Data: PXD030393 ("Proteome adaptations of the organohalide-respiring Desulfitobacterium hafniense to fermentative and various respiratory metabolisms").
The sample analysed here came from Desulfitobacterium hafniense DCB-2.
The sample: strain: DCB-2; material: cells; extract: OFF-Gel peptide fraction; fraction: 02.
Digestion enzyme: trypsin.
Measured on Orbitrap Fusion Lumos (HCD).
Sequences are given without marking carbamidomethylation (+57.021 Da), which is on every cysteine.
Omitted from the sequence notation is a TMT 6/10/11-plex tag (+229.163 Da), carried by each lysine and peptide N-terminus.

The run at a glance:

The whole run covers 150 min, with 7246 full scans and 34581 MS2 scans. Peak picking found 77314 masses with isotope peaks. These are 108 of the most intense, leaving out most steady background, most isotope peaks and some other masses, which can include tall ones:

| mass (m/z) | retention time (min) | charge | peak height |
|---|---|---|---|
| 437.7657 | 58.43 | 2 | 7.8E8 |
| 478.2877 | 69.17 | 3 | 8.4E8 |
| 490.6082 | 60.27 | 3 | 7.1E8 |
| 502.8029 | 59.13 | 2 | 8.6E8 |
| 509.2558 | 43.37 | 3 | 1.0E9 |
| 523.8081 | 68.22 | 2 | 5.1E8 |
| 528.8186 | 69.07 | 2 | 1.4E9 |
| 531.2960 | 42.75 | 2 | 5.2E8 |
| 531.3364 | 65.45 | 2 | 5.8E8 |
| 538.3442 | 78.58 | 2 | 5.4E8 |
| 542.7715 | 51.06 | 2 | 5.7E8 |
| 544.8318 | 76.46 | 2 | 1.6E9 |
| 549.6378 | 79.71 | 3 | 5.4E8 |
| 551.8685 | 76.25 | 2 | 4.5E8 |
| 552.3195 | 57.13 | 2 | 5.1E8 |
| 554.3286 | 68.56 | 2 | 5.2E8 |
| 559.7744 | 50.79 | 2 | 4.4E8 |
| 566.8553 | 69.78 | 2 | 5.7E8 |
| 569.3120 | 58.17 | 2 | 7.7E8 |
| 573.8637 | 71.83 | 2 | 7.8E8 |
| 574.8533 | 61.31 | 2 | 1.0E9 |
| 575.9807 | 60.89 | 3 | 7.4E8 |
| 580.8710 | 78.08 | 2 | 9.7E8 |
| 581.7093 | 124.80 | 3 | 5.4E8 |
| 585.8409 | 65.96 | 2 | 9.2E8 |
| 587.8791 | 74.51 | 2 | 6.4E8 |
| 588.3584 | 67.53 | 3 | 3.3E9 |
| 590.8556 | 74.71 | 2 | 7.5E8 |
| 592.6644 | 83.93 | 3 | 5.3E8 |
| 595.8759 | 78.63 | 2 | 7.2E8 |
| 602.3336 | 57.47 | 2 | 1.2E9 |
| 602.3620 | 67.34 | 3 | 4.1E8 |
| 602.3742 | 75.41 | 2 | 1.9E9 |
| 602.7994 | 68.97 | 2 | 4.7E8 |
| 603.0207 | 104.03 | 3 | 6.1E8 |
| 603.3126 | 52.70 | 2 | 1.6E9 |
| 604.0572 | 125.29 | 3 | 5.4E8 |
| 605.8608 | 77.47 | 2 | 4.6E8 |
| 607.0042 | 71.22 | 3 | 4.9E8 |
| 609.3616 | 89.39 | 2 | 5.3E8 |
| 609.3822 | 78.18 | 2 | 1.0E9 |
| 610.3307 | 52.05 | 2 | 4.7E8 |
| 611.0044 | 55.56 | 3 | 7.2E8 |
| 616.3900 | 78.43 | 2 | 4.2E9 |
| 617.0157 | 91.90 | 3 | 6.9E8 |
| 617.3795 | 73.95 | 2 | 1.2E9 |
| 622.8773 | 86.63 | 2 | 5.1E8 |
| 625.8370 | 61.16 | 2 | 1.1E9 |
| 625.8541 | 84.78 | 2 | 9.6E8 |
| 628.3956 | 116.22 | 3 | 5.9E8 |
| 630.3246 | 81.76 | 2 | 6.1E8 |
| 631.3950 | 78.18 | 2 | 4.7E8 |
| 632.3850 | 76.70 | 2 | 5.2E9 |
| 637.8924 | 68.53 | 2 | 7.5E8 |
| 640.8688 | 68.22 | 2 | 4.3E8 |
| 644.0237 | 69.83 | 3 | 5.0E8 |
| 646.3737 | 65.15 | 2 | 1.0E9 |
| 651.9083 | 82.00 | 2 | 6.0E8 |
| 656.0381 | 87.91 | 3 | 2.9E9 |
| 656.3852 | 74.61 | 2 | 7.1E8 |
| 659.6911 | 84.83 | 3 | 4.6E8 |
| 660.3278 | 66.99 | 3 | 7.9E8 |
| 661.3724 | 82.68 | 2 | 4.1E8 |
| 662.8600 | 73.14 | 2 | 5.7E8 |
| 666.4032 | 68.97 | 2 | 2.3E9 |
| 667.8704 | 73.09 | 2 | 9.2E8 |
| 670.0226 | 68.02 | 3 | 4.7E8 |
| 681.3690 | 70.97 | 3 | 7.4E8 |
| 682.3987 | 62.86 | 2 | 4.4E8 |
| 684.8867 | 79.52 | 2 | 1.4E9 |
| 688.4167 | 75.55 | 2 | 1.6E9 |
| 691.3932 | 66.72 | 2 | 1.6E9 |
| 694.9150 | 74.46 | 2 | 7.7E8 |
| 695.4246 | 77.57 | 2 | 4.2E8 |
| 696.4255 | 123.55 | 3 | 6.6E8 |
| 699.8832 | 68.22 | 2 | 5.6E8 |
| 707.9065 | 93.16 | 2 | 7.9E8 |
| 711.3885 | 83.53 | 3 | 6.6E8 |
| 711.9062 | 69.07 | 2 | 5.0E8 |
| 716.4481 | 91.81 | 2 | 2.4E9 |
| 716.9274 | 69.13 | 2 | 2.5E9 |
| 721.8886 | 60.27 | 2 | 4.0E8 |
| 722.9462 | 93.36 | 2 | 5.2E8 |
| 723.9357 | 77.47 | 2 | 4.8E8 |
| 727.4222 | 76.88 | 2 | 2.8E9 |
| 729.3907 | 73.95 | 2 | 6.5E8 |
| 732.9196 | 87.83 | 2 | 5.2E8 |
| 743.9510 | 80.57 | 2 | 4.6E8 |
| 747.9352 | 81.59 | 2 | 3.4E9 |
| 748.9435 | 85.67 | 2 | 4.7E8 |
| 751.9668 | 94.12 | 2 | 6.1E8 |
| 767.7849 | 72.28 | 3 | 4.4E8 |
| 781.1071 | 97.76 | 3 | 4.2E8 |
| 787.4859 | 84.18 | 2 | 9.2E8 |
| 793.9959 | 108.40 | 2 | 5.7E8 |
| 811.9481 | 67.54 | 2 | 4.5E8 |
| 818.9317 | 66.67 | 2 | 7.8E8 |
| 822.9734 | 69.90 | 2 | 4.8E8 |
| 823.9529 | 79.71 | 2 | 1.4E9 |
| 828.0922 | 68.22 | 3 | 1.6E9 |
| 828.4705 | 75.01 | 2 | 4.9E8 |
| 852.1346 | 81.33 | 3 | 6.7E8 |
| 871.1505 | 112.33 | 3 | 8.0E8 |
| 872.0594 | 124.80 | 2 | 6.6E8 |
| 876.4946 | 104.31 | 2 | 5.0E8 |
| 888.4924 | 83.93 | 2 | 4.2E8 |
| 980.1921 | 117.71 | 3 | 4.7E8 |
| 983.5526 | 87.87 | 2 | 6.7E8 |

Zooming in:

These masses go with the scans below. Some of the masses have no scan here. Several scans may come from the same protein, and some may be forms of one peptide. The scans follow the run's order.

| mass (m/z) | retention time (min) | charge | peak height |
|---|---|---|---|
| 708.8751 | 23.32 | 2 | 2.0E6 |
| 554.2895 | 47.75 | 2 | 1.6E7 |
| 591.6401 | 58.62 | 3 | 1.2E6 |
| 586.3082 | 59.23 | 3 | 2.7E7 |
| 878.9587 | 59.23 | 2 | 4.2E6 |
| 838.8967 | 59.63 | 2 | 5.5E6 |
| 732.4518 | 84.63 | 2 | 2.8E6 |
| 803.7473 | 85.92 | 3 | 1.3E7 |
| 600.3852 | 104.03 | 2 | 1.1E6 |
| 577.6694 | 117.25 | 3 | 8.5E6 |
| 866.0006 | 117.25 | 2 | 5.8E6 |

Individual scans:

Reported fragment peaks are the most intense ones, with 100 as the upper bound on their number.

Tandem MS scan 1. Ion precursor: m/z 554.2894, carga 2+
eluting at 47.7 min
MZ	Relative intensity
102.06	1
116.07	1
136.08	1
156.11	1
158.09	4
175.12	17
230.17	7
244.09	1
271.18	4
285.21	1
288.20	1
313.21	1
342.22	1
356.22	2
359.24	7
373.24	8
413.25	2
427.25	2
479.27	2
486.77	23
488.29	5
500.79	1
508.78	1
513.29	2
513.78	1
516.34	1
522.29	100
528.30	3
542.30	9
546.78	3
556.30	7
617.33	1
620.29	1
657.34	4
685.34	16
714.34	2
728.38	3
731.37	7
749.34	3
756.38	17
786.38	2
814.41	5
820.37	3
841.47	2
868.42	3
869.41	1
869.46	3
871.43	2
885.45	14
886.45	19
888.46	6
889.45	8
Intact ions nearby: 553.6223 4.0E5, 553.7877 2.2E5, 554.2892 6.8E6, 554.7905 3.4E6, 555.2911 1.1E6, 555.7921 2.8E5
What each peak is:
175.12 → y1 +R
288.20 → y2 +L
359.24 → y3 +A
488.29 → y4 +E
617.33 → y5 +E
731.37 → y6 +N
620.29 → b3 +M[Oxidation]NE
749.34 → b4 +E
820.37 → b5 +A
158.09 → y1-NH3
271.18 → y2-NH3
342.22 → y3-NH3
714.34 → y6-NH3
427.25 → b2-CH4SO
556.30 → b3-CH4SO
685.34 → b4-CH4SO
756.38 → b5-CH4SO
869.46 → b6-CH4SO
522.29 → precursor-CH4SO^2
102.06 → E immonium
230.17 → intact tag
Proposed peptides:
* M[Oxidation]NEEALR	0.99

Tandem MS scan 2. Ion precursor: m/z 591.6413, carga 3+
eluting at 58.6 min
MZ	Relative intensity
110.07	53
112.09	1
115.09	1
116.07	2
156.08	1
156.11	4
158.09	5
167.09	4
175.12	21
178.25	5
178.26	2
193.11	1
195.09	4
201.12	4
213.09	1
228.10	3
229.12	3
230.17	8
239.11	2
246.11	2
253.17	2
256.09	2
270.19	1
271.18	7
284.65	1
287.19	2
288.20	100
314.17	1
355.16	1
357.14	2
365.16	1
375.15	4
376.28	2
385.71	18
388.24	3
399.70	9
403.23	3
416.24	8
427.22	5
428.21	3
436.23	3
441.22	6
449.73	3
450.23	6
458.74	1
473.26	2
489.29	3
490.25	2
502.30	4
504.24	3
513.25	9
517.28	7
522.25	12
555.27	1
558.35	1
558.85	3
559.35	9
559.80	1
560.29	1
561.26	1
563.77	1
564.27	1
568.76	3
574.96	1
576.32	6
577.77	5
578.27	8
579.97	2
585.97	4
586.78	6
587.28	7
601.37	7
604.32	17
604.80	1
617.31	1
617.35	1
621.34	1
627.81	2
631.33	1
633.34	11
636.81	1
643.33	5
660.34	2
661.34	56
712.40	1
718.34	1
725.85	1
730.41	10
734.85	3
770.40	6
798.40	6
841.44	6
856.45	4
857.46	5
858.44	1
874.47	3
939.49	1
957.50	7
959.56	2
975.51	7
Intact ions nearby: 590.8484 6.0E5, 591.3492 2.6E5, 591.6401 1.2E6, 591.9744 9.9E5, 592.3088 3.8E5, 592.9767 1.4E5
What each peak is: nothing assigned
Proposed peptides: no confident match

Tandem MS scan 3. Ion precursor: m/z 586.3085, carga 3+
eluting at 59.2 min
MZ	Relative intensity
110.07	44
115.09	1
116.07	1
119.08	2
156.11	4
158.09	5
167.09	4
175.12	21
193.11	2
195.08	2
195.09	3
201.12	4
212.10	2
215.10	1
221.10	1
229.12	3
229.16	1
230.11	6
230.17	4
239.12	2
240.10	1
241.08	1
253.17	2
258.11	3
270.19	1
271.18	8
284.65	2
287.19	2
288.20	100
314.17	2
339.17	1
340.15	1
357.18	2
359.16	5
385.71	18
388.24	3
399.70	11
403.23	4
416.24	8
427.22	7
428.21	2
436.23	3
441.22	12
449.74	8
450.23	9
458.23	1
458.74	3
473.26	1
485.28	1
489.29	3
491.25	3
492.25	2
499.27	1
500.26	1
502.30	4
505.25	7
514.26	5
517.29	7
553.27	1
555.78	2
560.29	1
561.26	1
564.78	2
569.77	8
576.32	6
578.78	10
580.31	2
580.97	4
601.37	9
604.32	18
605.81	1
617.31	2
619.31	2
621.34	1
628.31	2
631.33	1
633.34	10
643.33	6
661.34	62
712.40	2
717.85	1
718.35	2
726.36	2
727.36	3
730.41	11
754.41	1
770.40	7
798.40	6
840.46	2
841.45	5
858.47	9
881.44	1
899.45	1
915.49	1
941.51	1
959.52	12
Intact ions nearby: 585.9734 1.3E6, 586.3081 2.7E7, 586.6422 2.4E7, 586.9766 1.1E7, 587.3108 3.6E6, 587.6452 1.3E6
What each peak is:
175.12 → y1 +R
288.20 → y2 +L
403.23 → y3 +D
502.30 → y4 +V
601.37 → y5 +V
730.41 → y6 +E
858.47 → y7 +Q
959.52 → y8 +T
287.19 → b1 +G
416.24 → b2 +E
517.29 → b3 +T
604.32 → b4 +S
661.34 → b5 +G
798.40 → b6 +H
399.70 → b6^2
899.45 → b7 +T
450.23 → b7^2
514.26 → b8^2 +Q
578.78 → b9^2 +E
628.31 → b10^2 +V
158.09 → y1-NH3
270.19 → y2-H2O
271.18 → y2-NH3
485.28 → y4-NH3
712.40 → y6-H2O
840.46 → y7-H2O
841.45 → y7-NH3
941.51 → y8-H2O
727.36 → y13-NH3^2
499.27 → b3-H2O
643.33 → b5-H2O
881.44 → b7-H2O
441.22 → b7-H2O^2
505.25 → b8-H2O^2
569.77 → b9-H2O^2
619.31 → b10-H2O^2
726.36 → b12-H2O^2
388.24 → a2
489.29 → a3
576.32 → a4
633.34 → a5
770.40 → a6
580.31 → precursor-H2O^3
167.09 → internal GH-CO
195.09 → internal GH
201.12 → internal EV-CO
212.10 → internal TQ-H2O
215.10 → internal VD
221.10 → internal HT-H2O
229.12 → internal EV
230.11 → internal TQ
239.12 → internal HT
240.10 → internal QE-H2O
258.11 → internal QE
314.17 → internal VVD
339.17 → internal QEV-H2O
357.18 → internal QEV
359.16 → internal TQE
458.23 → internal TQEV
110.07 → H immonium
230.17 → intact tag
Proposed peptides:
* GETSGHTQEVVDLR	0.99

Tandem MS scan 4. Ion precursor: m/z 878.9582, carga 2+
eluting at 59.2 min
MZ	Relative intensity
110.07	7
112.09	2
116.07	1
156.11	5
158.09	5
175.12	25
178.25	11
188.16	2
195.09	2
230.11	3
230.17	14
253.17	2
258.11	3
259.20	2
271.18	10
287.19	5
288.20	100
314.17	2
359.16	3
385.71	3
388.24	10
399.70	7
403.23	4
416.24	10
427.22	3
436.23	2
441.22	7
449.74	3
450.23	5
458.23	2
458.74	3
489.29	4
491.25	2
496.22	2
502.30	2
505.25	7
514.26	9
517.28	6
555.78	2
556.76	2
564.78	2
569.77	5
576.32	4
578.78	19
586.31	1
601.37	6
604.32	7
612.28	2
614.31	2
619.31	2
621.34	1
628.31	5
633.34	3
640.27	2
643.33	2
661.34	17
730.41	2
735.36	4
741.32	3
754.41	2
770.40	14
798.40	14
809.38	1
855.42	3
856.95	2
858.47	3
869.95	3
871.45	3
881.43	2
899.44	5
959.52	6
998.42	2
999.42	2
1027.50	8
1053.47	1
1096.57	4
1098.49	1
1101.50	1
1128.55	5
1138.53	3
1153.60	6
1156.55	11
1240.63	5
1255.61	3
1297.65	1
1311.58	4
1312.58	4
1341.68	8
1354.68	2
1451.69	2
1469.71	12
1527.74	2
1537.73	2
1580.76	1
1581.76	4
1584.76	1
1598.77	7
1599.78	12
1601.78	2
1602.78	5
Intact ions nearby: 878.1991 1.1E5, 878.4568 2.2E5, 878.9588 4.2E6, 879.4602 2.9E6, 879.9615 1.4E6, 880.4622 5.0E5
Same neutral mass as scan 3, at another charge and at about the same time. The peaks in common include that scan's y1, y2, y3, y4, y5, y6, y7 and y8.
What each peak is:
175.12 → y1 +R
288.20 → y2 +L
403.23 → y3 +D
502.30 → y4 +V
601.37 → y5 +V
730.41 → y6 +E
858.47 → y7 +Q
959.52 → y8 +T
1096.57 → y9 +H
1153.60 → y10 +G
1240.63 → y11 +S
1341.68 → y12 +T
287.19 → b1 +G
416.24 → b2 +E
517.28 → b3 +T
604.32 → b4 +S
661.34 → b5 +G
798.40 → b6 +H
899.44 → b7 +T
450.23 → b7^2
1027.50 → b8 +Q
514.26 → b8^2
1156.55 → b9 +E
578.78 → b9^2
1255.61 → b10 +V
628.31 → b10^2
1354.68 → b11 +V
1469.71 → b12 +D
735.36 → b12^2
158.09 → y1-NH3
271.18 → y2-NH3
586.31 → b4-H2O
643.33 → b5-H2O
881.43 → b7-H2O
441.22 → b7-H2O^2
505.25 → b8-H2O^2
1138.53 → b9-H2O
569.77 → b9-H2O^2
619.31 → b10-H2O^2
1451.69 → b12-H2O
259.20 → a1
388.24 → a2
489.29 → a3
576.32 → a4
633.34 → a5
770.40 → a6
871.45 → a7
1128.55 → a9
869.95 → precursor-H2O^2
195.09 → internal GH
230.11 → internal TQ
258.11 → internal QE
314.17 → internal VVD
359.16 → internal TQE
458.23 → internal TQEV
496.22 → internal HTQE
110.07 → H immonium
112.09 → R-NH3 immonium
230.17 → intact tag
Proposed peptides:
* GETSGHTQEVVDLR	0.99

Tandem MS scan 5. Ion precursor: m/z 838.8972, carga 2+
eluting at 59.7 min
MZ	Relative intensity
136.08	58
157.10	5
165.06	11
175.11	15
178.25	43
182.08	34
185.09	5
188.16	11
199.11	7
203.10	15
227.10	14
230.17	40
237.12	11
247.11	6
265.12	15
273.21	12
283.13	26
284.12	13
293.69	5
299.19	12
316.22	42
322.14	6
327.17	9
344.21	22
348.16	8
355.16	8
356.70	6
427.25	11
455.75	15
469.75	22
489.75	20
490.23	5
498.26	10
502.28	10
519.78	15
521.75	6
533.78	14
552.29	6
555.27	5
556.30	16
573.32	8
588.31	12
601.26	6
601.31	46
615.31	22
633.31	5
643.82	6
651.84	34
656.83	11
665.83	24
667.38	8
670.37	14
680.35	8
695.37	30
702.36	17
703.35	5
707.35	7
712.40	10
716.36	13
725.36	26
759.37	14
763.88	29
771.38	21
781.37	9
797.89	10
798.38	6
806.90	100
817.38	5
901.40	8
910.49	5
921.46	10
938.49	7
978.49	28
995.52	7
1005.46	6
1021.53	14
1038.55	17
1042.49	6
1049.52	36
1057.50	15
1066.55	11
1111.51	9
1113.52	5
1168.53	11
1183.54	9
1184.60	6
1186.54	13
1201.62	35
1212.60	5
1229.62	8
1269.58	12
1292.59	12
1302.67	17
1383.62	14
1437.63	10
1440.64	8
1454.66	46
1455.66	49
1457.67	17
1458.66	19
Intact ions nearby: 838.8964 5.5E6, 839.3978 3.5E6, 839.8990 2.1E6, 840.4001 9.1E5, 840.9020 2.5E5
What each peak is:
182.08 → y1 +Y
283.13 → y2 +T
901.40 → y8
1057.50 → y9 +R
1186.54 → y10 +E
344.21 → b1 +N
265.12 → y2-H2O
1168.53 → y10-H2O
1269.58 → y11-CH4SO
427.25 → b2-CH4SO
556.30 → b3-CH4SO
712.40 → b4-CH4SO
759.37 → b4-NH3
938.49 → b6-CH4SO
995.52 → b7-CH4SO
1042.49 → b7-NH3
521.75 → b7-NH3^2
1066.55 → b8-CH4SO
1113.52 → b8-NH3
1229.62 → b9-CH4SO
316.22 → a1
806.90 → precursor-CH4SO^2
136.08 → Y immonium
230.17 → intact tag
Proposed peptides:
* NM[Oxidation]ERPEGAYTTY	0.70

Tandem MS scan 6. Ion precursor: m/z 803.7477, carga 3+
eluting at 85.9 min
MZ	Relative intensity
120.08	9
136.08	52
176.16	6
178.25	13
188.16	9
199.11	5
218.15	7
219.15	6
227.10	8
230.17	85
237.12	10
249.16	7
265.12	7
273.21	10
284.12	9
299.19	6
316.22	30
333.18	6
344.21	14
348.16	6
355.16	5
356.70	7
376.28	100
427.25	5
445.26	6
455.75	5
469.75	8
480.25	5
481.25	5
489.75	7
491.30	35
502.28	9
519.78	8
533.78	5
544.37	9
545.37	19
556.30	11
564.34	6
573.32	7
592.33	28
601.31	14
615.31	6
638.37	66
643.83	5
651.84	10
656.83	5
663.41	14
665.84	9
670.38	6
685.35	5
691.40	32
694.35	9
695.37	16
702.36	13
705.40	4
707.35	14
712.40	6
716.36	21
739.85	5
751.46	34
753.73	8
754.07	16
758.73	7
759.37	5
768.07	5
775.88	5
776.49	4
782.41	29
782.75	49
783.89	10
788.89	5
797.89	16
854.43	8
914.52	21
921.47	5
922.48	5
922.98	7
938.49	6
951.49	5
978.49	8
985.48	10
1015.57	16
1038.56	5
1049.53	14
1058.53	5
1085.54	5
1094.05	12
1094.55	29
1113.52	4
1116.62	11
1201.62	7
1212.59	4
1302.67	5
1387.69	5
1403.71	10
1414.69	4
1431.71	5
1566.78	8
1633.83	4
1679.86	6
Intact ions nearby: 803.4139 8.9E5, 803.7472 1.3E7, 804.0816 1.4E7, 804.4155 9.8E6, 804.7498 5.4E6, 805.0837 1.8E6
What each peak is:
376.28 → y1 +K
491.30 → y2 +D
638.37 → y3 +F
751.46 → y4 +L
914.52 → y5 +Y
1015.57 → y6 +T
1116.62 → y7 +T
1633.83 → y12
344.21 → b1 +N
695.37 → y10-H2O^2
951.49 → y14-NH3^2
427.25 → b2-CH4SO
556.30 → b3-CH4SO
712.40 → b4-CH4SO
759.37 → b4-NH3
938.49 → b6-CH4SO
1113.52 → b8-NH3
1431.71 → b11-CH4SO
316.22 → a1
782.41 → precursor-CH4SO^3
284.12 → internal PEG
355.16 → internal PEGA
120.08 → F immonium
136.08 → Y immonium
230.17 → intact tag
782.75 → precursor-CH4SO^3 13C
Proposed peptides:
* NM[Oxidation]ERPEGAYTTYLFDK	0.99

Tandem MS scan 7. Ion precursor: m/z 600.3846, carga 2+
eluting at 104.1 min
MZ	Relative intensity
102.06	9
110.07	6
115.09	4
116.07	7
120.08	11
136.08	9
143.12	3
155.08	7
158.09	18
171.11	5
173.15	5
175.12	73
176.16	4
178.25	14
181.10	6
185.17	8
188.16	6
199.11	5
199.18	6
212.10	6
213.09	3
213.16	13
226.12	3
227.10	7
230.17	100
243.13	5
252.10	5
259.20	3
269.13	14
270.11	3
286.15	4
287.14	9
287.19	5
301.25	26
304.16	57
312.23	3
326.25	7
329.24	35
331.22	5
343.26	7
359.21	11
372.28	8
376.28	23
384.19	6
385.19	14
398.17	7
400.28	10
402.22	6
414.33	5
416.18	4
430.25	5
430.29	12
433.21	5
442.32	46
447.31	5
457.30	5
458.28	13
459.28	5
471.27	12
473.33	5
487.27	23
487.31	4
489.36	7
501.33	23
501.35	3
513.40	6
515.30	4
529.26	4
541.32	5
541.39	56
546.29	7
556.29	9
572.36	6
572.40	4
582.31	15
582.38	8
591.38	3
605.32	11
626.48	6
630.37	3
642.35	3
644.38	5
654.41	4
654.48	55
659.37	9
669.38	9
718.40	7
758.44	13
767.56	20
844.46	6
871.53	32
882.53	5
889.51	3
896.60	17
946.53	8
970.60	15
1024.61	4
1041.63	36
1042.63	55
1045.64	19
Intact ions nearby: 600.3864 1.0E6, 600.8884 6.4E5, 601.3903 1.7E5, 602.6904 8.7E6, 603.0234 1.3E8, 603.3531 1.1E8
What each peak is:
175.12 → y1 +R
304.16 → y2 +E
433.21 → y3 +E
546.29 → y4 +L
659.37 → y5 +L
758.44 → y6 +V
871.53 → y7 +L
329.24 → b1 +V
442.32 → b2 +L
541.39 → b3 +V
654.48 → b4 +L
767.56 → b5 +L
896.60 → b6 +E
158.09 → y1-NH3
286.15 → y2-H2O
287.14 → y2-NH3
416.18 → y3-NH3
529.26 → y4-NH3
642.35 → y5-NH3
301.25 → a1
414.33 → a2
513.40 → a3
626.48 → a4
591.38 → precursor-H2O^2
326.25 → internal LVL
102.06 → E immonium
230.17 → intact tag
Proposed peptides:
* VLVLLEER	0.99

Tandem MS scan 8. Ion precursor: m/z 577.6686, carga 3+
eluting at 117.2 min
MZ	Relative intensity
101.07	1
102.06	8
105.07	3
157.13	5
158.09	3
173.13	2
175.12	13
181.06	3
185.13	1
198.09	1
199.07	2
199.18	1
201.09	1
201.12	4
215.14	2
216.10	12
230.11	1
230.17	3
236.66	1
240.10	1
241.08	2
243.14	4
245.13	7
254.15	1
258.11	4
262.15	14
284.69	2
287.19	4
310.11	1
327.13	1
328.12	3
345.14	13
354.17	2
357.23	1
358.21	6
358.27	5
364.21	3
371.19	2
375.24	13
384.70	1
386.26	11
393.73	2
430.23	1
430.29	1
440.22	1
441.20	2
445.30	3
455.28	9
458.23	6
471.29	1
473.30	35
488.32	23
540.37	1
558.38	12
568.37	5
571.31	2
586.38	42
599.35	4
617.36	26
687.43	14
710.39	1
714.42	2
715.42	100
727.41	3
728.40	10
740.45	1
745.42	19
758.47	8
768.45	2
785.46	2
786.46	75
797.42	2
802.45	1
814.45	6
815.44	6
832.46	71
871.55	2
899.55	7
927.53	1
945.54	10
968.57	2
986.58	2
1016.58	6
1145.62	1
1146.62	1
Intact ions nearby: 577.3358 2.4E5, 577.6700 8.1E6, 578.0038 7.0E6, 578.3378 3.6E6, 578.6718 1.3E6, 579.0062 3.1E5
What each peak is:
175.12 → y1 +R
262.15 → y2 +S
375.24 → y3 +L
488.32 → y4 +L
617.36 → y5 +E
745.42 → y6 +Q
832.46 → y7 +S
945.54 → y8 +I
1016.58 → y9 +A
1145.62 → y10 +E
287.19 → b1 +G
386.26 → b2 +V
473.30 → b3 +S
586.38 → b4 +L
715.42 → b5 +E
786.46 → b6 +A
899.55 → b7 +I
986.58 → b8 +S
158.09 → y1-NH3
245.13 → y2-NH3
357.23 → y3-H2O
358.21 → y3-NH3
471.29 → y4-NH3
599.35 → y5-H2O
727.41 → y6-H2O
728.40 → y6-NH3
364.21 → y6-H2O^2
814.45 → y7-H2O
815.44 → y7-NH3
927.53 → y8-H2O
455.28 → b3-H2O
568.37 → b4-H2O
768.45 → b6-H2O
968.57 → b8-H2O
358.27 → a2
445.30 → a3
558.38 → a4
687.43 → a5
758.47 → a6
871.55 → a7
157.13 → internal AI-CO
173.13 → internal SL-CO
185.13 → internal AI
198.09 → internal SQ-H2O
201.09 → internal EA
201.12 → internal SL
215.14 → internal LE-CO
216.10 → internal SQ
230.11 → internal QE-CO
240.10 → internal QE-H2O
243.14 → internal LE
258.11 → internal QE
327.13 → internal SQE-H2O
345.14 → internal SQE
371.19 → internal QEL
458.23 → internal ISQE
101.07 → Q immonium
102.06 → E immonium
230.17 → intact tag
1146.62 → y10 13C
Proposed peptides:
* GVSLEAISQELLSR	0.99

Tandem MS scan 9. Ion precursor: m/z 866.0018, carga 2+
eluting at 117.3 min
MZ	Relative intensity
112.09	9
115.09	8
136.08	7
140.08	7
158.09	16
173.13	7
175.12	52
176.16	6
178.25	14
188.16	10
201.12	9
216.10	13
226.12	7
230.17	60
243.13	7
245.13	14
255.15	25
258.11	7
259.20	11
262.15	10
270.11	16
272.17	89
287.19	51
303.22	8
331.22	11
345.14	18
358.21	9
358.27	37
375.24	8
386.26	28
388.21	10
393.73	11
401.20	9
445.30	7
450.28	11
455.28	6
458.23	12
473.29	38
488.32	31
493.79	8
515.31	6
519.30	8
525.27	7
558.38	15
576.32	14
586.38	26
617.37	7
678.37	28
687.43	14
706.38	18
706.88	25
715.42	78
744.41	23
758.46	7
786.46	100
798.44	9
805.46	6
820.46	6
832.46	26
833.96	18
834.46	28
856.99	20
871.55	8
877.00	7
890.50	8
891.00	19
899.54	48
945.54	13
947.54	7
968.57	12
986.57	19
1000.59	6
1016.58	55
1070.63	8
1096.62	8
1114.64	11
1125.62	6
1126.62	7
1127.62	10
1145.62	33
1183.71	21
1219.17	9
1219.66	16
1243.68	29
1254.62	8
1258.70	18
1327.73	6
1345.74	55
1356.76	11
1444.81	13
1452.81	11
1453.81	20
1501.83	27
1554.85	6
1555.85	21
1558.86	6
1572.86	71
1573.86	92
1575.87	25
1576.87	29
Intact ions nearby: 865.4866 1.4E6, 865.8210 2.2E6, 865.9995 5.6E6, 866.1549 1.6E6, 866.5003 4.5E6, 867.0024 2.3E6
Same neutral mass as scan 8, in a different charge state and at about the same time. The peaks in common include that scan's y2, y3, y4, y5, y7, y8, y9 and y10.
What each peak is:
175.12 → y1 +R
262.15 → y2 +S
375.24 → y3 +L
488.32 → y4 +L
617.37 → y5 +E
832.46 → y7 +SQ
945.54 → y8 +I
1016.58 → y9 +A
1145.62 → y10 +E
1258.70 → y11 +L
1345.74 → y12 +S
1444.81 → y13 +V
287.19 → b1 +G
386.26 → b2 +V
473.29 → b3 +S
586.38 → b4 +L
715.42 → b5 +E
786.46 → b6 +A
899.54 → b7 +I
986.57 → b8 +S
1114.64 → b9 +Q
1243.68 → b10 +E
1356.76 → b11 +L
158.09 → y1-NH3
245.13 → y2-NH3
358.21 → y3-NH3
1127.62 → y10-H2O
1327.73 → y12-H2O
455.28 → b3-H2O
968.57 → b8-H2O
1096.62 → b9-H2O
1452.81 → b12-NH3
259.20 → a1
358.27 → a2
445.30 → a3
558.38 → a4
687.43 → a5
758.46 → a6
871.55 → a7
856.99 → precursor-H2O^2
173.13 → internal SL-CO
201.12 → internal SL
216.10 → internal SQ
243.13 → internal LE
258.11 → internal QE
345.14 → internal SQE
401.20 → internal SLEA
458.23 → internal ISQE
112.09 → R-NH3 immonium
230.17 → intact tag
Proposed peptides:
* GVSLEAISQELLSR	0.99

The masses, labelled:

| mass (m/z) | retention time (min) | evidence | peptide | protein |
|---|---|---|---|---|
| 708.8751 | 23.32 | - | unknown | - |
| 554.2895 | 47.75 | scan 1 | M[Oxidation]NEEALR | hisI |
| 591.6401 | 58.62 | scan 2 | unknown | - |
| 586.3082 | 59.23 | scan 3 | GETSGHTQEVVDLR | hisI |
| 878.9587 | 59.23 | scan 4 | GETSGHTQEVVDLR | hisI |
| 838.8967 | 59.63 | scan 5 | NM[Oxidation]ERPEGAYTTY (uncertain) | hisI, if the peptide is right |
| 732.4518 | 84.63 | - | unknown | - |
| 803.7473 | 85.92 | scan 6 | NM[Oxidation]ERPEGAYTTYLFDK | hisI |
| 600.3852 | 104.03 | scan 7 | VLVLLEER | hisI |
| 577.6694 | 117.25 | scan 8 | GVSLEAISQELLSR | hisI |
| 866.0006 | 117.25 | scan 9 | GVSLEAISQELLSR | hisI |

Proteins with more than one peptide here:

- Scans 1, 3, 4, 6, 7, 8 and 9: 5 peptides of Histidine biosynthesis bifunctional protein HisIE (hisI, B8FP25). These scans cover residues 43-49, 71-84, 149-164 and 203-224 of its 226 residues. Scan 5 may belong here too.